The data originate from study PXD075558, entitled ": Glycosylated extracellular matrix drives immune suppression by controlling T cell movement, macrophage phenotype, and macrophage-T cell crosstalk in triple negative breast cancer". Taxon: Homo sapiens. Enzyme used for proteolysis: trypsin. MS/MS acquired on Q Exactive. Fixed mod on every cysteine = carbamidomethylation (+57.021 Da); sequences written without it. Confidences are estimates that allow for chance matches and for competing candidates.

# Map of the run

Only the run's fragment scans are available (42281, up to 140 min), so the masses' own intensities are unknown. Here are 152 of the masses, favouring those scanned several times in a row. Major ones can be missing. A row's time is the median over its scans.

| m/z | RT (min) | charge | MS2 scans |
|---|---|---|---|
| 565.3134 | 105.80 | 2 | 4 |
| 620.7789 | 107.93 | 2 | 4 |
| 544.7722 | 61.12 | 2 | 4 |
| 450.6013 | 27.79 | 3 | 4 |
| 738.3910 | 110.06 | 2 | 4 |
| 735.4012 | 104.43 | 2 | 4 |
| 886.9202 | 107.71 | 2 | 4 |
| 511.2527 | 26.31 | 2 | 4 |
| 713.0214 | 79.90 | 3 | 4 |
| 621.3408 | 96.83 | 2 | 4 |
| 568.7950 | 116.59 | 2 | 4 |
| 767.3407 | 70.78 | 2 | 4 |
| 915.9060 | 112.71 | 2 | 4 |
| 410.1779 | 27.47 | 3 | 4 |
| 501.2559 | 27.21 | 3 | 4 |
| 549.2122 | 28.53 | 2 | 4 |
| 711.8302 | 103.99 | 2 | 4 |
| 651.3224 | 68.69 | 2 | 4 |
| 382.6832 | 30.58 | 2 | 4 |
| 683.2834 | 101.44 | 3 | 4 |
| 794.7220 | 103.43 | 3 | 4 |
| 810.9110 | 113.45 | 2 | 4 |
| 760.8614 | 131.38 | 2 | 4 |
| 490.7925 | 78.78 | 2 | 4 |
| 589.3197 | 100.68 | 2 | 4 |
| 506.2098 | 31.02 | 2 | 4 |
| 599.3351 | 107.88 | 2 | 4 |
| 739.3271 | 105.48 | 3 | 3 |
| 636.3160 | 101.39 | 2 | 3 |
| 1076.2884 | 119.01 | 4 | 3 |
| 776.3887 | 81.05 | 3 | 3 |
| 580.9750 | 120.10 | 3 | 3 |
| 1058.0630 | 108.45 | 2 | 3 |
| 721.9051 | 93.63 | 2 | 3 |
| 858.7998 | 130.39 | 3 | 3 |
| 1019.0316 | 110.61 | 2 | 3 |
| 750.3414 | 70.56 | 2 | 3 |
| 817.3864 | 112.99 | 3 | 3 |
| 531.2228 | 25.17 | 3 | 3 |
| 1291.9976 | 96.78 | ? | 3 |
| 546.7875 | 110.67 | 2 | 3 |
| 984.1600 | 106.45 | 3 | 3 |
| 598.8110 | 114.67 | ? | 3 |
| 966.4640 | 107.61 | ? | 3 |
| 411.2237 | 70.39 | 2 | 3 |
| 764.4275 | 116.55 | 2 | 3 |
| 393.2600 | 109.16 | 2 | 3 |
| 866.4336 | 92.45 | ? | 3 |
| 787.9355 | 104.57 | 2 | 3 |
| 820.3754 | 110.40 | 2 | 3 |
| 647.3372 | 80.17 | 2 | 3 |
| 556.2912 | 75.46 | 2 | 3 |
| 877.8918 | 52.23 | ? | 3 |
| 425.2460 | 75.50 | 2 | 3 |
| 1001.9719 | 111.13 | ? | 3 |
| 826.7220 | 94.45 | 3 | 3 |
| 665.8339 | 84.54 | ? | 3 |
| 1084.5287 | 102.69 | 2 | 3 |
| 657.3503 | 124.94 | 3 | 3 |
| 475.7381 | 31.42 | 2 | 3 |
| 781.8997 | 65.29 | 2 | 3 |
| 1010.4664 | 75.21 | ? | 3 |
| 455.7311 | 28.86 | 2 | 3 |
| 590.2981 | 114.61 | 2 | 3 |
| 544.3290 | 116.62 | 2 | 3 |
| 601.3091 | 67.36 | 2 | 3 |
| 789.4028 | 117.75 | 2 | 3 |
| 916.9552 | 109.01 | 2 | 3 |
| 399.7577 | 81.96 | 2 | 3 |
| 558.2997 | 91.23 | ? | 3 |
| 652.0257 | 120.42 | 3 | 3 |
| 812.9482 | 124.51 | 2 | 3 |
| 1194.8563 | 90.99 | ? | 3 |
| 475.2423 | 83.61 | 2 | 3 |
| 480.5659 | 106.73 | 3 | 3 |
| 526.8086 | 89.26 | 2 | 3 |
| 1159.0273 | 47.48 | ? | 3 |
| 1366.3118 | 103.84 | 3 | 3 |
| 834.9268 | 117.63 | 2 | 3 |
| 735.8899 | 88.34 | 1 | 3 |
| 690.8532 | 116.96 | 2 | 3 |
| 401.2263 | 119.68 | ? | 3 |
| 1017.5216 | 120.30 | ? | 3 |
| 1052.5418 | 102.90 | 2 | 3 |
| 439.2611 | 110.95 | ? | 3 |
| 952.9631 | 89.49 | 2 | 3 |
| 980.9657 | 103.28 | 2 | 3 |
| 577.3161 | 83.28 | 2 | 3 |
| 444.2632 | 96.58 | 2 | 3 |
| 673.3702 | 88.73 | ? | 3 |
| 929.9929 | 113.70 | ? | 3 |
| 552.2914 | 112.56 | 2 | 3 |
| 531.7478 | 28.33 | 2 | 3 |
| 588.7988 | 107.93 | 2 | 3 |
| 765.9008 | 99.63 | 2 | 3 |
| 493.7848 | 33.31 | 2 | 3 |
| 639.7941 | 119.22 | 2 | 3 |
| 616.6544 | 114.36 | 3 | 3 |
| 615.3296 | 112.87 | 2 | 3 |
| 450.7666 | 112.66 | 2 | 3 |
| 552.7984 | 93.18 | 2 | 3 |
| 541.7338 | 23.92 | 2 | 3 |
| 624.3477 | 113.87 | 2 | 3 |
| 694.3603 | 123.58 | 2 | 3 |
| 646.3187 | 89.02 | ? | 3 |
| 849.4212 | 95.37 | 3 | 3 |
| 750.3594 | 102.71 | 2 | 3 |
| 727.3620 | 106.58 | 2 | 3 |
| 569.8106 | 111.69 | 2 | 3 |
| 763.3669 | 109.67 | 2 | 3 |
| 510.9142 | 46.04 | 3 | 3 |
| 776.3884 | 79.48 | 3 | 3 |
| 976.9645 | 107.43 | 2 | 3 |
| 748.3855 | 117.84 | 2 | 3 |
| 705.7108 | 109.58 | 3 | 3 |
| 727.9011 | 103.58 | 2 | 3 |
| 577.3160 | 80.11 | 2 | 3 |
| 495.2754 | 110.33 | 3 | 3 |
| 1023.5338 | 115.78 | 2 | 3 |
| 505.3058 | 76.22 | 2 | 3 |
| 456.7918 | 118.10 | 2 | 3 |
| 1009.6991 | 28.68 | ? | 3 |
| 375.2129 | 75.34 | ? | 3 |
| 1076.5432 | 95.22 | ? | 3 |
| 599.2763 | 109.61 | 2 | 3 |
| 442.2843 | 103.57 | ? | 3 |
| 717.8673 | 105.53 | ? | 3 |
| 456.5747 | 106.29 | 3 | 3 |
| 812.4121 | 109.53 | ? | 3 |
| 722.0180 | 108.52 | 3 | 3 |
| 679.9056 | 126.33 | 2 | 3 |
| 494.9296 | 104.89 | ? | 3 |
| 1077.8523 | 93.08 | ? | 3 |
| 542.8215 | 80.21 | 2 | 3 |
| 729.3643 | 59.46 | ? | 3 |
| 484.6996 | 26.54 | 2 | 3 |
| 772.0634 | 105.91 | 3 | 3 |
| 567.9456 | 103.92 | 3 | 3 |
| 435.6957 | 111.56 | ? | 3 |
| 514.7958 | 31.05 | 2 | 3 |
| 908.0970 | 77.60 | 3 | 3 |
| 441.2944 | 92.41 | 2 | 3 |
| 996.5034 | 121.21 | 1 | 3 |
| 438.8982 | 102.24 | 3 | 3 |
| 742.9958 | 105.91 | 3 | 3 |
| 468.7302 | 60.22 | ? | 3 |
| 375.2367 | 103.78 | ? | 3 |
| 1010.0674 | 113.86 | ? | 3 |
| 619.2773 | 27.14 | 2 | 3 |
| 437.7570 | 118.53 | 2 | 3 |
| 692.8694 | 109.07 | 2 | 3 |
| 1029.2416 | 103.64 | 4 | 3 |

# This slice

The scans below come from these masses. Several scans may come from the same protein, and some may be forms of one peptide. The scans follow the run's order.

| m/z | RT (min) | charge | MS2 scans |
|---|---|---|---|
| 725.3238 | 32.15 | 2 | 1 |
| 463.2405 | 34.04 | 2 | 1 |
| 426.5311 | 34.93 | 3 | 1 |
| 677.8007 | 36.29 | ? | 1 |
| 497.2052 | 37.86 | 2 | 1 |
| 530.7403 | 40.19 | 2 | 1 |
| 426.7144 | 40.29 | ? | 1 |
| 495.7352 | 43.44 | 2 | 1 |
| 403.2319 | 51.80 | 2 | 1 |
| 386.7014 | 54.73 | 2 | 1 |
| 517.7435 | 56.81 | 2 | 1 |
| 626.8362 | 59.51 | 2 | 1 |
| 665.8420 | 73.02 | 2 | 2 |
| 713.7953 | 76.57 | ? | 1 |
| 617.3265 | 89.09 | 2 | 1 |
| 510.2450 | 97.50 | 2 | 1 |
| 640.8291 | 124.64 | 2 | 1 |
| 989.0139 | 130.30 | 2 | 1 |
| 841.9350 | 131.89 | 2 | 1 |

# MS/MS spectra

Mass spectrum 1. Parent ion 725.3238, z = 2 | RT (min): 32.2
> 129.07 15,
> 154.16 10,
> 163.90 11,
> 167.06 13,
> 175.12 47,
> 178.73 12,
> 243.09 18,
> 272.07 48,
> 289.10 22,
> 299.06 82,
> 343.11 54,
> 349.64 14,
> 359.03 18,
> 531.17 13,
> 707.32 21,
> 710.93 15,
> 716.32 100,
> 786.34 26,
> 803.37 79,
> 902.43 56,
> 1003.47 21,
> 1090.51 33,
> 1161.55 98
Proposed peptide: QCASTVQQQEDR
Assignment confidence: almost certain, 99%
Other contenders: none found
Protein: Nesprin-1 (SYNE1, Q8NF91)
Ions assigned:
175.12	y1 +R
803.37	y6
902.43	y7 +V
1003.47	y8 +T
1090.51	y9 +S
1161.55	y10 +A
289.10	b2 +QC
786.34	y6-NH3
272.07	b2-NH3
343.11	b3-NH3
716.32	p-H2O^2

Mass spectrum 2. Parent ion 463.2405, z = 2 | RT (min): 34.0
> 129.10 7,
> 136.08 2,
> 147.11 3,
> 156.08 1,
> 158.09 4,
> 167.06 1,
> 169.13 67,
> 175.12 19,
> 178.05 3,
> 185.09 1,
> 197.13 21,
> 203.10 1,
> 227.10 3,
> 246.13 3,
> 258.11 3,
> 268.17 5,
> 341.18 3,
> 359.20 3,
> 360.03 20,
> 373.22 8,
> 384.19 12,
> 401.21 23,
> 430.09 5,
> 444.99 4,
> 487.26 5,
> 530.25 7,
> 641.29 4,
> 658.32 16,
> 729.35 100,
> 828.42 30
Proposed peptide: PVAQEPER
Assignment confidence: almost certain, 99%
Other contenders: none found
Protein: Remodeling and spacing factor 1 (RSF1, Q96T23)
Ions assigned:
175.12	y1 +R
401.21	y3 +PE
530.25	y4 +E
658.32	y5 +Q
729.35	y6 +A
828.42	y7 +V
197.13	b2 +PV
268.17	b3 +A
158.09	y1-NH3
384.19	y3-NH3
641.29	y5-NH3
169.13	a2
227.10	int(EP)
258.11	int(QE)

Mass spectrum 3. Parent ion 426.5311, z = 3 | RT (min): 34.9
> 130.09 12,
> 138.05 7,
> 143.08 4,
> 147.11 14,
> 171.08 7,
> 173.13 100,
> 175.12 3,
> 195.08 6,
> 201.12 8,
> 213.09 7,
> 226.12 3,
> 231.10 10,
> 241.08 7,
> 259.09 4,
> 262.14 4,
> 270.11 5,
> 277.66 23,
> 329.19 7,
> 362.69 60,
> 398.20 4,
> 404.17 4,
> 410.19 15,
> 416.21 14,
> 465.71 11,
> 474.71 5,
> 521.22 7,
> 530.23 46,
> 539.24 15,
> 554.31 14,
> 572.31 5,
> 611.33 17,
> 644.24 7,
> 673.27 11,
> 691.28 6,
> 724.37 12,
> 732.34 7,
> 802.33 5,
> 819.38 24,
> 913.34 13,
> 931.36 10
Proposed peptide: SIEESCRPGDK
Assignment confidence: almost certain, 99%
Other contenders: none found
Protein: Succinate dehydrogenase [ubiquinone] flavoprotein subunit, mitochondrial (SDHA, P31040)
Ions assigned:
147.11	y1 +K
262.14	y2 +D
416.21	y4 +PG
572.31	y5 +R
732.34	y6 +C
819.38	y7 +S
410.19	y7^2
474.71	y8^2 +E
539.24	y9^2 +E
201.12	b2 +SI
130.09	y1-NH3
398.20	y4-H2O
554.31	y5-H2O
277.66	y5-H2O^2
465.71	y8-H2O^2
530.23	y9-H2O^2
173.13	a2
231.10	int(EE-CO)
241.08	int(EE-H2O)
259.09	int(EE)
270.11	int(PGD)
404.17	int(SCR)

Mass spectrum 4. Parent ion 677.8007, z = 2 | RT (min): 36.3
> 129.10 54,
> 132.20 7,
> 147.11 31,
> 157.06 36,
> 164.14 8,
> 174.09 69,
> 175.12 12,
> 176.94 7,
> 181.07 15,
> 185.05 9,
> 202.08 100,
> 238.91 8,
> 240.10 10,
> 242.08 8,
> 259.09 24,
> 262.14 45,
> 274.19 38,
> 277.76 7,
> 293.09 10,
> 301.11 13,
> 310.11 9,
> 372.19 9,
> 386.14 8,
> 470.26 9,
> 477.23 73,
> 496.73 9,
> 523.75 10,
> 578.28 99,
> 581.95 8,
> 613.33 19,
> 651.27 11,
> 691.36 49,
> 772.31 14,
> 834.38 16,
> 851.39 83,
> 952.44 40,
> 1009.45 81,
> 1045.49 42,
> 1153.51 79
Proposed peptide: NSGSGTCLTSQDK
Assignment confidence: almost certain, 99%
Other contenders: none found
Protein: Polypeptide N-acetylgalactosaminyltransferase 6 (GALNT6, Q8NCL4)
Ions assigned:
147.11	y1 +K
262.14	y2 +D
477.23	y4 +SQ
578.28	y5 +T
691.36	y6 +L
851.39	y7 +C
952.44	y8 +T
1009.45	y9 +G
1153.51	y11 +GS
202.08	b2 +NS
129.10	y1-H2O
372.19	y3-H2O
185.05	b2-NH3
242.08	b3-NH3
174.09	a2

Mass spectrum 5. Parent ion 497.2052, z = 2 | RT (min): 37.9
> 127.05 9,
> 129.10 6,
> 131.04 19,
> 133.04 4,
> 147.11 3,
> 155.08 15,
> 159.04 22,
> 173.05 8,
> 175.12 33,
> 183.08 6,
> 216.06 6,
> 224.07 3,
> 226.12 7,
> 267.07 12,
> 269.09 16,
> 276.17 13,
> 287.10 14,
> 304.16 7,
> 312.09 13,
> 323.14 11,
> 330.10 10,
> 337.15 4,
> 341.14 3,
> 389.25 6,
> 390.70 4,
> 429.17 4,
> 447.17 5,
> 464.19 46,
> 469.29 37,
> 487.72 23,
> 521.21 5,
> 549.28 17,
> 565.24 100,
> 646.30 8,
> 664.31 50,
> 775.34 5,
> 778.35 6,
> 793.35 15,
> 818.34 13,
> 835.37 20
Proposed peptide: [Carbamyl]-DGNVTCER
Assignment confidence: highly likely, 90%
Other contenders: none found
Protein: Fascin (FSCN1, Q16658)
Ions assigned:
175.12	y1 +R
304.16	y2 +E
464.19	y3 +C
565.24	y4 +T
664.31	y5 +V
778.35	y6 +N
835.37	y7 +G
159.04	b1 +[Carbamyl]-D
216.06	b2 +G
330.10	b3 +N
429.17	b4 +V
447.17	y3-NH3
646.30	y5-H2O
818.34	y7-NH3
312.09	b3-H2O
131.04	a1
133.04	immonium C(cam)

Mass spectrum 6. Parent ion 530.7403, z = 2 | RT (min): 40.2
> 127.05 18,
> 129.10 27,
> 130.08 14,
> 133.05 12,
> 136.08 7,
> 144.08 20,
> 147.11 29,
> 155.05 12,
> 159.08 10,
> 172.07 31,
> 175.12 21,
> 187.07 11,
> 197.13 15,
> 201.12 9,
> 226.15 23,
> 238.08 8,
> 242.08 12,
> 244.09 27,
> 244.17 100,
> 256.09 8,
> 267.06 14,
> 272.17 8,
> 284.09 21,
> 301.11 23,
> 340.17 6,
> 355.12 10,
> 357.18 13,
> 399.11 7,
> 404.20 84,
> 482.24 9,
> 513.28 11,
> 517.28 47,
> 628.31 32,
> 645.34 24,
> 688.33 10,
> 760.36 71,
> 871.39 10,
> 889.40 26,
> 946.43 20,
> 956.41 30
Proposed peptide: NGEDQICPK
Assignment confidence: almost certain, 99%
Other contenders: none found
Protein: TNF receptor-associated factor 1 (TRAF1, Q13077)
Ions assigned:
147.11	y1 +K
244.17	y2 +P
404.20	y3 +C
517.28	y4 +I
645.34	y5 +Q
760.36	y6 +D
889.40	y7 +E
946.43	y8 +G
172.07	b2 +NG
301.11	b3 +E
129.10	y1-H2O
130.08	y1-NH3
226.15	y2-H2O
628.31	y5-NH3
871.39	y7-H2O
155.05	b2-NH3
284.09	b3-NH3
399.11	b4-NH3
144.08	a2
159.08	int(GE-CO)
187.07	int(GE)
244.09	int(DQ)
357.18	int(DQI)

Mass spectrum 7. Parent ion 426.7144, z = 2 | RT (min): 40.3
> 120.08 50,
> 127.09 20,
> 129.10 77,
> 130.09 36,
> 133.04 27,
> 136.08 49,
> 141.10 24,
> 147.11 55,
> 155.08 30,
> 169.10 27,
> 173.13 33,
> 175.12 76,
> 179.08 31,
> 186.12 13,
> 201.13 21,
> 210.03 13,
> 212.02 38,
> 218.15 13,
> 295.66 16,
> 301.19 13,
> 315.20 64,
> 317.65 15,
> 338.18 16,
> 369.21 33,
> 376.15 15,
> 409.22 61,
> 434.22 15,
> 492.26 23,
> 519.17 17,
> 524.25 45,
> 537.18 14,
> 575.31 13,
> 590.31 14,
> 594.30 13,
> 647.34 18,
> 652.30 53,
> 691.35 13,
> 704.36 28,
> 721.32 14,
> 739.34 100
Proposed peptide: LSQDAYR
Assignment confidence: almost certain, 99%
Other contenders: none found
Protein: Putative neutrophil cytosol factor 1B (NCF1B, A6NI72) (or a close relative)
Ions assigned:
175.12	y1 +R
338.18	y2 +Y
409.22	y3 +A
524.25	y4 +D
652.30	y5 +Q
739.34	y6 +S
201.13	b2 +LS
317.65	y5-H2O^2
721.32	y6-H2O
173.13	a2
301.19	a3
136.08	immonium Y

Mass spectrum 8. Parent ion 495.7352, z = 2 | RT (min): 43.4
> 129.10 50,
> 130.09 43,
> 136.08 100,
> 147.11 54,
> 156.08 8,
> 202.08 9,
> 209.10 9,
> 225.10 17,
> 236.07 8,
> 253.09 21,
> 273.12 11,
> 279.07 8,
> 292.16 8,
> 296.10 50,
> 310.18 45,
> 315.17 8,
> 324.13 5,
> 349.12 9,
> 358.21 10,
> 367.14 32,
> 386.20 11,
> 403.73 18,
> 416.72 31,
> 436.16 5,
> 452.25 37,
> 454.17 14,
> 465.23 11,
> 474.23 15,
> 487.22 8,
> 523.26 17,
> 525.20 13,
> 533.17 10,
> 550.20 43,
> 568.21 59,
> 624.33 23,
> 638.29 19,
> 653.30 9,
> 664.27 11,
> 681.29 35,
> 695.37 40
Proposed peptide: [Carbamyl]-DHASNIYK
Assignment confidence: highly likely, 90%
Other contenders: none found
Protein: CD151 antigen (CD151, P48509)
Ions assigned:
147.11	y1 +K
310.18	y2 +Y
624.33	y5 +SNI
695.37	y6 +A
416.72	y7^2 +H
296.10	b2 +[Carbamyl]-DH
367.14	b3 +A
454.17	b4 +S
568.21	b5 +N
681.29	b6 +I
129.10	y1-H2O
130.09	y1-NH3
292.16	y2-H2O
349.12	b3-H2O
436.16	b4-H2O
550.20	b5-H2O
664.27	b6-NH3
653.30	a6
487.22	p-NH3^2
202.08	int(SN)
209.10	int(HA)
273.12	int(ASN)
315.17	int(SNI)
386.20	int(ASNI)
136.08	immonium Y

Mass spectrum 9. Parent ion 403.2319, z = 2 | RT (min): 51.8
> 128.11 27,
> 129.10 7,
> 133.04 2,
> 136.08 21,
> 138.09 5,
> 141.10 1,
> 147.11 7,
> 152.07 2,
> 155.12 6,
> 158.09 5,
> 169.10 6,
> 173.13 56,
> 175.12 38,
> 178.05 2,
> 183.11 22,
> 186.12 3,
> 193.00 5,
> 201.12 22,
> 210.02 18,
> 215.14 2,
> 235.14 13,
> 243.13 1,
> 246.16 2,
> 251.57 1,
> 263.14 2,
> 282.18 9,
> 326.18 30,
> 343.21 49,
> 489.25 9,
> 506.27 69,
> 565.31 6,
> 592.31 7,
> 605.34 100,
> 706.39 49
Proposed peptide: VTVYPAR
Assignment confidence: almost certain, 99%
Other contenders: none found
Protein: HLA class II histocompatibility antigen, DR beta 5 chain (HLA-DRB5, Q30154)
Ions assigned:
175.12	y1 +R
246.16	y2 +A
343.21	y3 +P
506.27	y4 +Y
605.34	y5 +V
706.39	y6 +T
201.12	b2 +VT
158.09	y1-NH3
326.18	y3-NH3
489.25	y4-NH3
183.11	b2-H2O
282.18	b3-H2O
173.13	a2
141.10	int(PA-CO)
169.10	int(PA)
235.14	int(VY-CO)
263.14	int(VY)
136.08	immonium Y

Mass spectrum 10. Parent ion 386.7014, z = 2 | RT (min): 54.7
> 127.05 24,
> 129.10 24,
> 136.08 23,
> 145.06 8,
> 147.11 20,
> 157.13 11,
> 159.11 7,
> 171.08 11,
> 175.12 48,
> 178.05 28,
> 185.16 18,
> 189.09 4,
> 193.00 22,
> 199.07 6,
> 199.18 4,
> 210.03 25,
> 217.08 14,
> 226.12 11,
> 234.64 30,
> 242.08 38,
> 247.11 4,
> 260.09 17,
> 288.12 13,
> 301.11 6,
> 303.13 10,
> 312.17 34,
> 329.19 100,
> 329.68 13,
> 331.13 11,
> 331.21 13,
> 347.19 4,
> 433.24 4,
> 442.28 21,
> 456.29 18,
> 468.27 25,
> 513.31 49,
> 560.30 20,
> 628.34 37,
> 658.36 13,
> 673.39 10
Proposed peptide: [Carbamyl]-TDAIPGR
Assignment confidence: highly likely, 90%
Other contenders: none found
Protein: Cytochrome c oxidase subunit 2 (MT-CO2, P00403)
Ions assigned:
175.12	y1 +R
329.19	y3 +PG
442.28	y4 +I
513.31	y5 +A
628.34	y6 +D
145.06	b1 +[Carbamyl]-T
260.09	b2 +D
331.13	b3 +A
312.17	y3-NH3
242.08	b2-H2O
303.13	a3

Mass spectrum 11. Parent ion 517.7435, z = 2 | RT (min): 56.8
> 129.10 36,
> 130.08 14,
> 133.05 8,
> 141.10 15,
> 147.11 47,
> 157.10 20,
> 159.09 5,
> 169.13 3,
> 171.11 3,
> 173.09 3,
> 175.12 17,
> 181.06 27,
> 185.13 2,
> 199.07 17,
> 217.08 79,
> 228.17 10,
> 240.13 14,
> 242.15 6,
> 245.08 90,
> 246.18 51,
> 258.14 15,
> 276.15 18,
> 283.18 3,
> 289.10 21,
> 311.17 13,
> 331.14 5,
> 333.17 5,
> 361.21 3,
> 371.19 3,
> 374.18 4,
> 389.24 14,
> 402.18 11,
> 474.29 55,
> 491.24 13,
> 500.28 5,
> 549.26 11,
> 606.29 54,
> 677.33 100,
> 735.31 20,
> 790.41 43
Proposed peptide: DEIAGCIEK
Assignment confidence: almost certain, 99%
Other contenders: none found
Protein: 26S proteasome non-ATPase regulatory subunit 8 (PSMD8, P48556)
Ions assigned:
147.11	y1 +K
276.15	y2 +E
389.24	y3 +I
549.26	y4 +C
606.29	y5 +G
677.33	y6 +A
790.41	y7 +I
245.08	b2 +DE
129.10	y1-H2O
130.08	y1-NH3
258.14	y2-H2O
217.08	a2
185.13	int(IA)
242.15	int(IAG)
289.10	int(AGC)
331.14	int(GCI)
371.19	int(EIAG)
402.18	int(IAGC)

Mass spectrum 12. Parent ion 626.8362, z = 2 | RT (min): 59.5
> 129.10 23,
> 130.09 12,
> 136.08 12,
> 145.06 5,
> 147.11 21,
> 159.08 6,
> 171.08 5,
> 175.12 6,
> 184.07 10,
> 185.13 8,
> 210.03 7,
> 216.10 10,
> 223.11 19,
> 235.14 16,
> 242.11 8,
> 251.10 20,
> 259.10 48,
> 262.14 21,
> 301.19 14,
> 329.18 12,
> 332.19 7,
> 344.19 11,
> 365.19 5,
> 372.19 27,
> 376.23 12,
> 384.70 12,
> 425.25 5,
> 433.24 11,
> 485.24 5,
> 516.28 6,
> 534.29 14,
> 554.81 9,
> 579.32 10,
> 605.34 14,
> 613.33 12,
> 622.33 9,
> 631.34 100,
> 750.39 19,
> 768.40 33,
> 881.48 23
Proposed peptide: NEKLHQQDIK
Assignment confidence: highly likely, 95%
Other contenders: none found
Protein: Microtubule-associated tumor suppressor 1 (MTUS1, Q9ULD2)
Ions assigned:
147.11	y1 +K
631.34	y5
768.40	y6 +H
384.70	y6^2
881.48	y7 +L
372.19	b3 +NEK
622.33	b5 +LH
750.39	b6 +Q
129.10	y1-H2O
130.09	y1-NH3
613.33	y5-H2O
216.10	a2
344.19	a3
485.24	int(QQDI)

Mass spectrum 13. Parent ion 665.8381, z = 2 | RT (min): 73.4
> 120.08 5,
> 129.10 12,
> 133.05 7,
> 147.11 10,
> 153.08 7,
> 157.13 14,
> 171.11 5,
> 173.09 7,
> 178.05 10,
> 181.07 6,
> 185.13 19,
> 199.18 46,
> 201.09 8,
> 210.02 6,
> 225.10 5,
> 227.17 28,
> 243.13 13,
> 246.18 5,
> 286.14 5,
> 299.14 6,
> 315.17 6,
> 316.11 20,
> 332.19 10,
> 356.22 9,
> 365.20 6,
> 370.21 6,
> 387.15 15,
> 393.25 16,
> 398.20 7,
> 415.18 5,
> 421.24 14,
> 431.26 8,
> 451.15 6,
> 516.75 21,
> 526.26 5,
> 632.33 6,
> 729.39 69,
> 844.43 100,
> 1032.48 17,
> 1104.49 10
Proposed peptide: ILEMDPSNVQGK
Assignment confidence: almost certain, 99%
Other contenders: none found
Protein: Protein O-mannosyl-transferase TMTC3 (TMTC3, Q6ZXV5)
Ions assigned:
147.11	y1 +K
332.19	y3 +QG
431.26	y4 +V
632.33	y6 +SN
729.39	y7 +P
365.20	y7^2
1104.49	y10 +EMD
227.17	b2 +IL
356.22	b3 +E
129.10	y1-H2O
315.17	y3-NH3
199.18	a2
243.13	int(LE)
299.14	int(PSN)
398.20	int(PSNV)
526.26	int(PSNVQ)

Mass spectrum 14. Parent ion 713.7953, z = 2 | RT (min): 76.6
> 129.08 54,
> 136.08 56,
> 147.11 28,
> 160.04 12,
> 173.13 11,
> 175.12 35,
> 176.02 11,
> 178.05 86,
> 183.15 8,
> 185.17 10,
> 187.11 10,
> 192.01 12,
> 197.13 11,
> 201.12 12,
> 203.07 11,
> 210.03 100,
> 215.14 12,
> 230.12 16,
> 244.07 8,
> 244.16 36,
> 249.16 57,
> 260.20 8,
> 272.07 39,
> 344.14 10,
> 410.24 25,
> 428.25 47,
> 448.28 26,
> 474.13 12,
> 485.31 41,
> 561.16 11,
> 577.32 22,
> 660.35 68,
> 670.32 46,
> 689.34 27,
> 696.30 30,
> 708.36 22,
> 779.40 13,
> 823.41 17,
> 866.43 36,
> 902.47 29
Proposed peptide: [Gln->pyro-Glu]-QCSDSSAMESLTK
Assignment confidence: almost certain, 99%
Other contenders: none found
Protein: Stalled ribosome sensor GCN1 (GCN1, Q92616)
Ions assigned:
147.11	y1 +K
448.28	y4 +SLT
577.32	y5 +E
708.36	y6 +M
779.40	y7 +A
866.43	y8 +S
272.07	b2 +[Gln->pyro-Glu]-QC
474.13	b4 +SD
561.16	b5 +S
244.07	a2

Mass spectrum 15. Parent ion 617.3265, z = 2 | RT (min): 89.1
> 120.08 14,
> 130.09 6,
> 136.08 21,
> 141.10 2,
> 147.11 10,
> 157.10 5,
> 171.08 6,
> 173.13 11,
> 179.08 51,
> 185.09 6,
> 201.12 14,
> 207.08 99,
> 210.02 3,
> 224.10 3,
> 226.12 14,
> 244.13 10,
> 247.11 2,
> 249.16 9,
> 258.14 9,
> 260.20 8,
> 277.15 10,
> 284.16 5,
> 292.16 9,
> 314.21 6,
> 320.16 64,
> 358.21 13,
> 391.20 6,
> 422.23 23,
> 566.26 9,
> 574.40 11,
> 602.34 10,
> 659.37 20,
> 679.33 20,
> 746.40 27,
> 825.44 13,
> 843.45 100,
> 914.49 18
Proposed peptide: [Carbamyl]-YLAPSGPSGTLK
Assignment confidence: highly likely, 90%
Other contenders: none found
Protein: Fascin (FSCN1, Q16658)
Ions assigned:
147.11	y1 +K
260.20	y2 +L
602.34	y6
659.37	y7 +G
746.40	y8 +S
843.45	y9 +P
422.23	y9^2
914.49	y10 +A
207.08	b1 +[Carbamyl]-Y
320.16	b2 +L
391.20	b3 +A
130.09	y1-NH3
825.44	y9-H2O
179.08	a1
292.16	a2
157.10	int(PS-CO)
185.09	int(PS)
136.08	immonium Y

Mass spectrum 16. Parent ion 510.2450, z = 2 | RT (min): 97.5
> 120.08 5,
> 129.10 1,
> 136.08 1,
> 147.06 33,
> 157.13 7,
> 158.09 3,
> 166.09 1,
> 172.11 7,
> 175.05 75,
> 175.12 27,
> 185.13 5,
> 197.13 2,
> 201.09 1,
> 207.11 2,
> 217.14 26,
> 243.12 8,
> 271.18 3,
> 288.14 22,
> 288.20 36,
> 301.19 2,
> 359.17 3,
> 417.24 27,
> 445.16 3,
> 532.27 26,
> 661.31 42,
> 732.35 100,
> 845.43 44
Proposed peptide: [Carbamyl]-MLAEDELR
Assignment confidence: highly likely, 90%
Other contenders: none found
Protein: ADP-ribosylation factor 1 (ARF1, P84077) (or a close relative)
Ions assigned:
175.12	y1 +R
288.20	y2 +L
417.24	y3 +E
532.27	y4 +D
661.31	y5 +E
732.35	y6 +A
845.43	y7 +L
175.05	b1 +[Carbamyl]-M
288.14	b2 +L
359.17	b3 +A
158.09	y1-NH3
271.18	y2-NH3
147.06	a1
157.13	int(LA-CO)
185.13	int(LA)
201.09	int(AE)
445.16	int(AEDE)

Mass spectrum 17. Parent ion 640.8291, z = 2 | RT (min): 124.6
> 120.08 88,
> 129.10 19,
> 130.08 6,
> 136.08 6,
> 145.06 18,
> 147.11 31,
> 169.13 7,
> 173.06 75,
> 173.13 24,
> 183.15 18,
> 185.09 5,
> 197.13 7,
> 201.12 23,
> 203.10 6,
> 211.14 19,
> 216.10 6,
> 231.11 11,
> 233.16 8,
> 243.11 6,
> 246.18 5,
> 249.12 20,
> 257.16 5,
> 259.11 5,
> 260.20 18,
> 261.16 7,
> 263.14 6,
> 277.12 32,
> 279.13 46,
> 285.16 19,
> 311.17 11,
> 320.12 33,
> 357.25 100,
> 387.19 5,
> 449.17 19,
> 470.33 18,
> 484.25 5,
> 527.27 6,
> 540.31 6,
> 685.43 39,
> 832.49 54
Proposed peptide: [Carbamyl]-EFEFSQLPLK
Assignment confidence: highly likely, 90%
Other contenders: none found
Protein: Signal recognition particle receptor subunit beta (SRPRB, Q9Y5M8)
Ions assigned:
147.11	y1 +K
260.20	y2 +L
357.25	y3 +P
470.33	y4 +L
685.43	y6 +SQ
832.49	y7 +F
173.06	b1 +[Carbamyl]-E
320.12	b2 +F
449.17	b3 +E
129.10	y1-H2O
130.08	y1-NH3
145.06	a1
183.15	int(LP-CO)
211.14	int(LP)
216.10	int(SQ)
249.12	int(FE-CO)
259.11	int(FE-H2O)
277.12	int(FE)
120.08	immonium F

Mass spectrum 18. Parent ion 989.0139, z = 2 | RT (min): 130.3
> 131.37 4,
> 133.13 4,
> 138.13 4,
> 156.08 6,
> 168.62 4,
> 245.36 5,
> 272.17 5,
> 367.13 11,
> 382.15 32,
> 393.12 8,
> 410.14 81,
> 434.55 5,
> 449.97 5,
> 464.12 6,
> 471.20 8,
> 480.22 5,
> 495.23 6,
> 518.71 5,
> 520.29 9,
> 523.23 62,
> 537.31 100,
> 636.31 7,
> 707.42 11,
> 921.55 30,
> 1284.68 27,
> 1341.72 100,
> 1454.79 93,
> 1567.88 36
Proposed peptide: [Carbamyl]-DNHLLGTFDLTGIPPAPR
Assignment confidence: about even, 40%
Other contenders: none found
Protein: Endoplasmic reticulum chaperone BiP (HSPA5, P11021), if the peptide is right
Ions assigned:
272.17	y2 +PR
537.31	y5 +PPA
707.42	y7 +GI
921.55	y9 +LT
1284.68	y12 +TFD
1341.72	y13 +G
1454.79	y14 +L
1567.88	y15 +L
410.14	b3 +[Carbamyl]-DNH
523.23	b4 +L
636.31	b5 +L
520.29	y5-NH3
393.12	b3-NH3
382.15	a3
495.23	a4

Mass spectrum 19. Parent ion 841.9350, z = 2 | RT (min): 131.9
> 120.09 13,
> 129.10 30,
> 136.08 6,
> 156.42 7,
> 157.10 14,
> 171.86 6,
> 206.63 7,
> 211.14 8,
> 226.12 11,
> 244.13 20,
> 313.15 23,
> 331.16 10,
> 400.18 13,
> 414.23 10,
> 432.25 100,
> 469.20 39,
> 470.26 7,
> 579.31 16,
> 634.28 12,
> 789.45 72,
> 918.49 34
Proposed peptide: [Carbamyl]-ISSSSFIEPIFPTSK
Assignment confidence: highly likely, 90%
Other contenders: none found
Protein: Protein O-mannosyl-transferase TMTC3 (TMTC3, Q6ZXV5)
Ions assigned:
432.25	y4
579.31	y5 +F
789.45	y7 +PI
918.49	y8 +E
157.10	b1 +[Carbamyl]-I
244.13	b2 +S
331.16	b3 +S
414.23	y4-H2O
226.12	b2-H2O
313.15	b3-H2O
400.18	b4-H2O
634.28	b6-H2O
129.10	a1
211.14	int(PI)

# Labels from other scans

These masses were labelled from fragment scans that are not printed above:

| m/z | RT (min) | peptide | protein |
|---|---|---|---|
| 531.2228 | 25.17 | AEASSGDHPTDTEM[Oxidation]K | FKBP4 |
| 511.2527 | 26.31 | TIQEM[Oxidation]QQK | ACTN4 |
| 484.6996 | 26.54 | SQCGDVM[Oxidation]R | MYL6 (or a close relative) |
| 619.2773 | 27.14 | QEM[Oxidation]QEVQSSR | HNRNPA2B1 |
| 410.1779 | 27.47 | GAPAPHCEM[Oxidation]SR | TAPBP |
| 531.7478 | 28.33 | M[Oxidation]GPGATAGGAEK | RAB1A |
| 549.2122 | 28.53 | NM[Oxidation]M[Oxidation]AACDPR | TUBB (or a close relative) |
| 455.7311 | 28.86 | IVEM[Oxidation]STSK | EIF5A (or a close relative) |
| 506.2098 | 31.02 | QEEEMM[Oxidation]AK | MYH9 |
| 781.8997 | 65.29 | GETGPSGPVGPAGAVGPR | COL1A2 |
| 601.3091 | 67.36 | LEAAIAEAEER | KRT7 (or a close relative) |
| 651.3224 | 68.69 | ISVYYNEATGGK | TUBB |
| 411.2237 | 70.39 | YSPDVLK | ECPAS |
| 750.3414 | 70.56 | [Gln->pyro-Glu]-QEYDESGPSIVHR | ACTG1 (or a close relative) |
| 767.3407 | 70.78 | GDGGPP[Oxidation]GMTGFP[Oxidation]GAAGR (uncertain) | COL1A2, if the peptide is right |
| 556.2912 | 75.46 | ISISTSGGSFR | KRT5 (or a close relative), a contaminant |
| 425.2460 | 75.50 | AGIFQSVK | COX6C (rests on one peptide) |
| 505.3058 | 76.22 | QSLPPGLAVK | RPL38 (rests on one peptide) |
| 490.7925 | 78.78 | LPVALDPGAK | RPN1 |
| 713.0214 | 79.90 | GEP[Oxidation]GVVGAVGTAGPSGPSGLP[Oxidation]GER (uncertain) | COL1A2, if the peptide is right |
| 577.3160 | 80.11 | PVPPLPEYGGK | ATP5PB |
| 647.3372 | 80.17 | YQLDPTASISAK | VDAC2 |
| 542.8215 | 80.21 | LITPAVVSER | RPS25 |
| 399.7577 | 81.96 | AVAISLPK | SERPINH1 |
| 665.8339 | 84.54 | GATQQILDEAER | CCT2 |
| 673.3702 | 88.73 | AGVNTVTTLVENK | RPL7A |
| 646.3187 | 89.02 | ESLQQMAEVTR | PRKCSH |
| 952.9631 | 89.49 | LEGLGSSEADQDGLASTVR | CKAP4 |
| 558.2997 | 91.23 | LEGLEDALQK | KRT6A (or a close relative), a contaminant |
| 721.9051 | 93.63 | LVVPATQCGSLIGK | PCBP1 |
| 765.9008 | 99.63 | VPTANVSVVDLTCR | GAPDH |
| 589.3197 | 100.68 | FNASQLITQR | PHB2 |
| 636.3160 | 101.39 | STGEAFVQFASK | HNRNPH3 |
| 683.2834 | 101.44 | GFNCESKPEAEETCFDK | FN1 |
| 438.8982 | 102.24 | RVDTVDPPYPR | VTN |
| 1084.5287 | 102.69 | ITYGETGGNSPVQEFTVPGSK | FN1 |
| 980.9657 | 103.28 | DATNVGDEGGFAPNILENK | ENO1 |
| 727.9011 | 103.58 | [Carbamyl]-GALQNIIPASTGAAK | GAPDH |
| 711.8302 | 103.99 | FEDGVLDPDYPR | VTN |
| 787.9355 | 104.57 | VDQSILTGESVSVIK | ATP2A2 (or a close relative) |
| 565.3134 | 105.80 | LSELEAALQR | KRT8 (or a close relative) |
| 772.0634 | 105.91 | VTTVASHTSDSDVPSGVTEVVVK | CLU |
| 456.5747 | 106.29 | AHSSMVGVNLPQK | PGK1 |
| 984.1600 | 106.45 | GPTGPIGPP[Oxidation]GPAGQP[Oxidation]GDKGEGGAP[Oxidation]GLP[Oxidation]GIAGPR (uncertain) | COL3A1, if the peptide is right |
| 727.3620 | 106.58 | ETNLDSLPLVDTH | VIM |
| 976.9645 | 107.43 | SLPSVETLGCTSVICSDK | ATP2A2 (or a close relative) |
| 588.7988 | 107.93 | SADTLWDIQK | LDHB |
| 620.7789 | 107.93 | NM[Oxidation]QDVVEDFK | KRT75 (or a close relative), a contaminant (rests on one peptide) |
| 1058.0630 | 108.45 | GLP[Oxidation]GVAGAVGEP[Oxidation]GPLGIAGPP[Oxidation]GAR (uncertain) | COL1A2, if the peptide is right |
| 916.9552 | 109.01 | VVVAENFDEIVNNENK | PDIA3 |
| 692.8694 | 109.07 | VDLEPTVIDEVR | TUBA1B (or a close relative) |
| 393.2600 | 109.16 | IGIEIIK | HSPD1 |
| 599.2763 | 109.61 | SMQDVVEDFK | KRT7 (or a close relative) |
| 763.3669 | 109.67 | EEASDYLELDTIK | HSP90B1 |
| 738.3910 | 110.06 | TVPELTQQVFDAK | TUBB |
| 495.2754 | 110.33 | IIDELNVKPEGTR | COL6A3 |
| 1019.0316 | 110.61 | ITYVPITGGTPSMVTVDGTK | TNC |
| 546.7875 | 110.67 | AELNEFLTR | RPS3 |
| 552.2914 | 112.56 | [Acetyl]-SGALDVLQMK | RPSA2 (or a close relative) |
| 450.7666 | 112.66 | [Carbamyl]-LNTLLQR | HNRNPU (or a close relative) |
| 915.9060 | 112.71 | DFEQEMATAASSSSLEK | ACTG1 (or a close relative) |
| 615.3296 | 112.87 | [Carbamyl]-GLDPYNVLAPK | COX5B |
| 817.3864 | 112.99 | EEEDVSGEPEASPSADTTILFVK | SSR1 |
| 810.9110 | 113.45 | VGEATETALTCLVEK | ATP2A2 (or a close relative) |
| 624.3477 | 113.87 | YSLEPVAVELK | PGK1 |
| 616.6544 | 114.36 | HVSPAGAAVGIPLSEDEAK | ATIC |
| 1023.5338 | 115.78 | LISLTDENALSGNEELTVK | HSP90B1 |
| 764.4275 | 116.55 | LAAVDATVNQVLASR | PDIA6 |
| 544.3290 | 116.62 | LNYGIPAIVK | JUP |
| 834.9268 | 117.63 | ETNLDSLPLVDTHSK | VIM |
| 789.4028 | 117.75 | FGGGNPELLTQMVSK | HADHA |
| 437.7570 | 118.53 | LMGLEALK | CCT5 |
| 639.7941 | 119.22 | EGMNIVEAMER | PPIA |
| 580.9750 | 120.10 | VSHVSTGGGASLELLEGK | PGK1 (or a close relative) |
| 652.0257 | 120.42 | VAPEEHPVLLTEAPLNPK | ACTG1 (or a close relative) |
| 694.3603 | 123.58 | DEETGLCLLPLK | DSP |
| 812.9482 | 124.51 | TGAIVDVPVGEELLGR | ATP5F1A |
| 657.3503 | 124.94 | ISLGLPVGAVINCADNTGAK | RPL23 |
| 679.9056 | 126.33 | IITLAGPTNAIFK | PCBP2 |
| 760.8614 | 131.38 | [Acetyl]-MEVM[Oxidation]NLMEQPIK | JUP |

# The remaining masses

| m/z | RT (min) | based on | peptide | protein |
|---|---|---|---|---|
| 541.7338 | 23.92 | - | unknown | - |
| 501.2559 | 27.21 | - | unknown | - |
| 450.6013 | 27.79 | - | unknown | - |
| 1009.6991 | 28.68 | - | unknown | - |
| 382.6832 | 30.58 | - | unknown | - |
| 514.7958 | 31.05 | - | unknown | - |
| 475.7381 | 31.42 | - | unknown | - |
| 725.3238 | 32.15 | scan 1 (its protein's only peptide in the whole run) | QCASTVQQQEDR | SYNE1 (rests on one peptide) |
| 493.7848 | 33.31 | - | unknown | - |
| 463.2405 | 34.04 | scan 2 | PVAQEPER | RSF1 |
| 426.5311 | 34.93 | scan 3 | SIEESCRPGDK | SDHA |
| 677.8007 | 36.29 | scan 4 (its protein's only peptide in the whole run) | NSGSGTCLTSQDK | GALNT6 (rests on one peptide) |
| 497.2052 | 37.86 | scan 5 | [Carbamyl]-DGNVTCER | FSCN1 |
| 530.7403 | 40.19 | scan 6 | NGEDQICPK | TRAF1 |
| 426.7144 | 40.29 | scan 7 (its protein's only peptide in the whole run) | LSQDAYR | NCF1B (or a close relative) (rests on one peptide) |
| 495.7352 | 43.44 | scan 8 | [Carbamyl]-DHASNIYK | CD151 |
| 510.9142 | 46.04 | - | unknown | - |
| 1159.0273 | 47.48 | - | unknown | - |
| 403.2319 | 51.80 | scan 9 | VTVYPAR | HLA-DRB5 |
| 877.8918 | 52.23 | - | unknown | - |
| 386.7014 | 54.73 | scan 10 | [Carbamyl]-TDAIPGR | MT-CO2 |
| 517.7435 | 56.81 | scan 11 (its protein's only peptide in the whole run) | DEIAGCIEK | PSMD8 (rests on one peptide) |
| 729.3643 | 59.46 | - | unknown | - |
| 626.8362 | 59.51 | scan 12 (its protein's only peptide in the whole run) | NEKLHQQDIK | MTUS1 (rests on one peptide) |
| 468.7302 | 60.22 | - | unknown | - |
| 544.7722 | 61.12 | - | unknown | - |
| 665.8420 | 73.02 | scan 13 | ILEMDPSNVQGK | TMTC3 |
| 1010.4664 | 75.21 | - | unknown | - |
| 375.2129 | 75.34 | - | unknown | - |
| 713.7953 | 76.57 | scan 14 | [Gln->pyro-Glu]-QCSDSSAMESLTK | GCN1 |
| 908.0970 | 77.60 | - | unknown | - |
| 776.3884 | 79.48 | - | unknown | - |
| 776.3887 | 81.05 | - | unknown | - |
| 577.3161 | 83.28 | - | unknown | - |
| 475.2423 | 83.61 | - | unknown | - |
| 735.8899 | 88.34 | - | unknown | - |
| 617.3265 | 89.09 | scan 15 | [Carbamyl]-YLAPSGPSGTLK | FSCN1 |
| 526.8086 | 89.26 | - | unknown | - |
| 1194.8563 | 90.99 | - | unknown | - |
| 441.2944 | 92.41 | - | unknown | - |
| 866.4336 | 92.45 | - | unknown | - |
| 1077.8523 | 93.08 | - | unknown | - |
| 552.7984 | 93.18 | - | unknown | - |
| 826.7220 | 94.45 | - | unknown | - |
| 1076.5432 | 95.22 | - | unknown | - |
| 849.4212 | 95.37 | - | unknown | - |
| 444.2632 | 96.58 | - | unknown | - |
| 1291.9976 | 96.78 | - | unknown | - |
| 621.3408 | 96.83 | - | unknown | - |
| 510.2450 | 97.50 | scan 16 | [Carbamyl]-MLAEDELR | ARF1 (or a close relative) |
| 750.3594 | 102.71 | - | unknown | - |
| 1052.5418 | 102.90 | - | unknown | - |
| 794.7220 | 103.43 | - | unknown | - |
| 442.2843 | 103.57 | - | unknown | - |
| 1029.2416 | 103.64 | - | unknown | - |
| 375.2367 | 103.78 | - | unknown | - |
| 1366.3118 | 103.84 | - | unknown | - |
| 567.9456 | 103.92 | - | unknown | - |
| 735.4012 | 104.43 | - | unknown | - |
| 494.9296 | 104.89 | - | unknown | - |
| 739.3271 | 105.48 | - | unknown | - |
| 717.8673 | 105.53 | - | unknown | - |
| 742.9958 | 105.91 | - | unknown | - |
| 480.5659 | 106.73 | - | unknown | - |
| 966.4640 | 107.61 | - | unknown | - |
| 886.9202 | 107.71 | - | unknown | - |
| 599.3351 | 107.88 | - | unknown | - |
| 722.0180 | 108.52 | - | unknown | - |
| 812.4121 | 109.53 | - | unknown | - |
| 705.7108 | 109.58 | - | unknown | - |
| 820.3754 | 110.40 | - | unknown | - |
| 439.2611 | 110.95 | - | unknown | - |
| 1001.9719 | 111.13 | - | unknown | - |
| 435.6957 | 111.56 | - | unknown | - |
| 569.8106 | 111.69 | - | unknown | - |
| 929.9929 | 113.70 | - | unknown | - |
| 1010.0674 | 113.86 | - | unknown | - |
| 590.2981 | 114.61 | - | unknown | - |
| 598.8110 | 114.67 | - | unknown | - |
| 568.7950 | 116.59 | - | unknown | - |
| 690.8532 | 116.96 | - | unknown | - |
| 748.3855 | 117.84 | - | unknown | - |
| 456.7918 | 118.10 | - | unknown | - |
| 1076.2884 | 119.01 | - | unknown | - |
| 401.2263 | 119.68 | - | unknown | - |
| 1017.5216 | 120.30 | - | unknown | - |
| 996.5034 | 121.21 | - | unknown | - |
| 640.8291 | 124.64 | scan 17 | [Carbamyl]-EFEFSQLPLK | SRPRB |
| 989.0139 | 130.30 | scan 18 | [Carbamyl]-DNHLLGTFDLTGIPPAPR (only a guess) | HSPA5, if the peptide is right |
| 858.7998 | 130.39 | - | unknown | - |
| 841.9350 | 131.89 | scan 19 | [Carbamyl]-ISSSSFIEPIFPTSK | TMTC3 |

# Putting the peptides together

- Scans 5 and 15: 2 peptides of Fascin (FSCN1, Q16658). These scans cover residues 75-82 and 230-241 of its 493 residues.
- Scans 13 and 19: 2 peptides of Protein O-mannosyl-transferase TMTC3 (TMTC3, Q6ZXV5). These scans cover residues 764-775 and 819-833 of its 915 residues.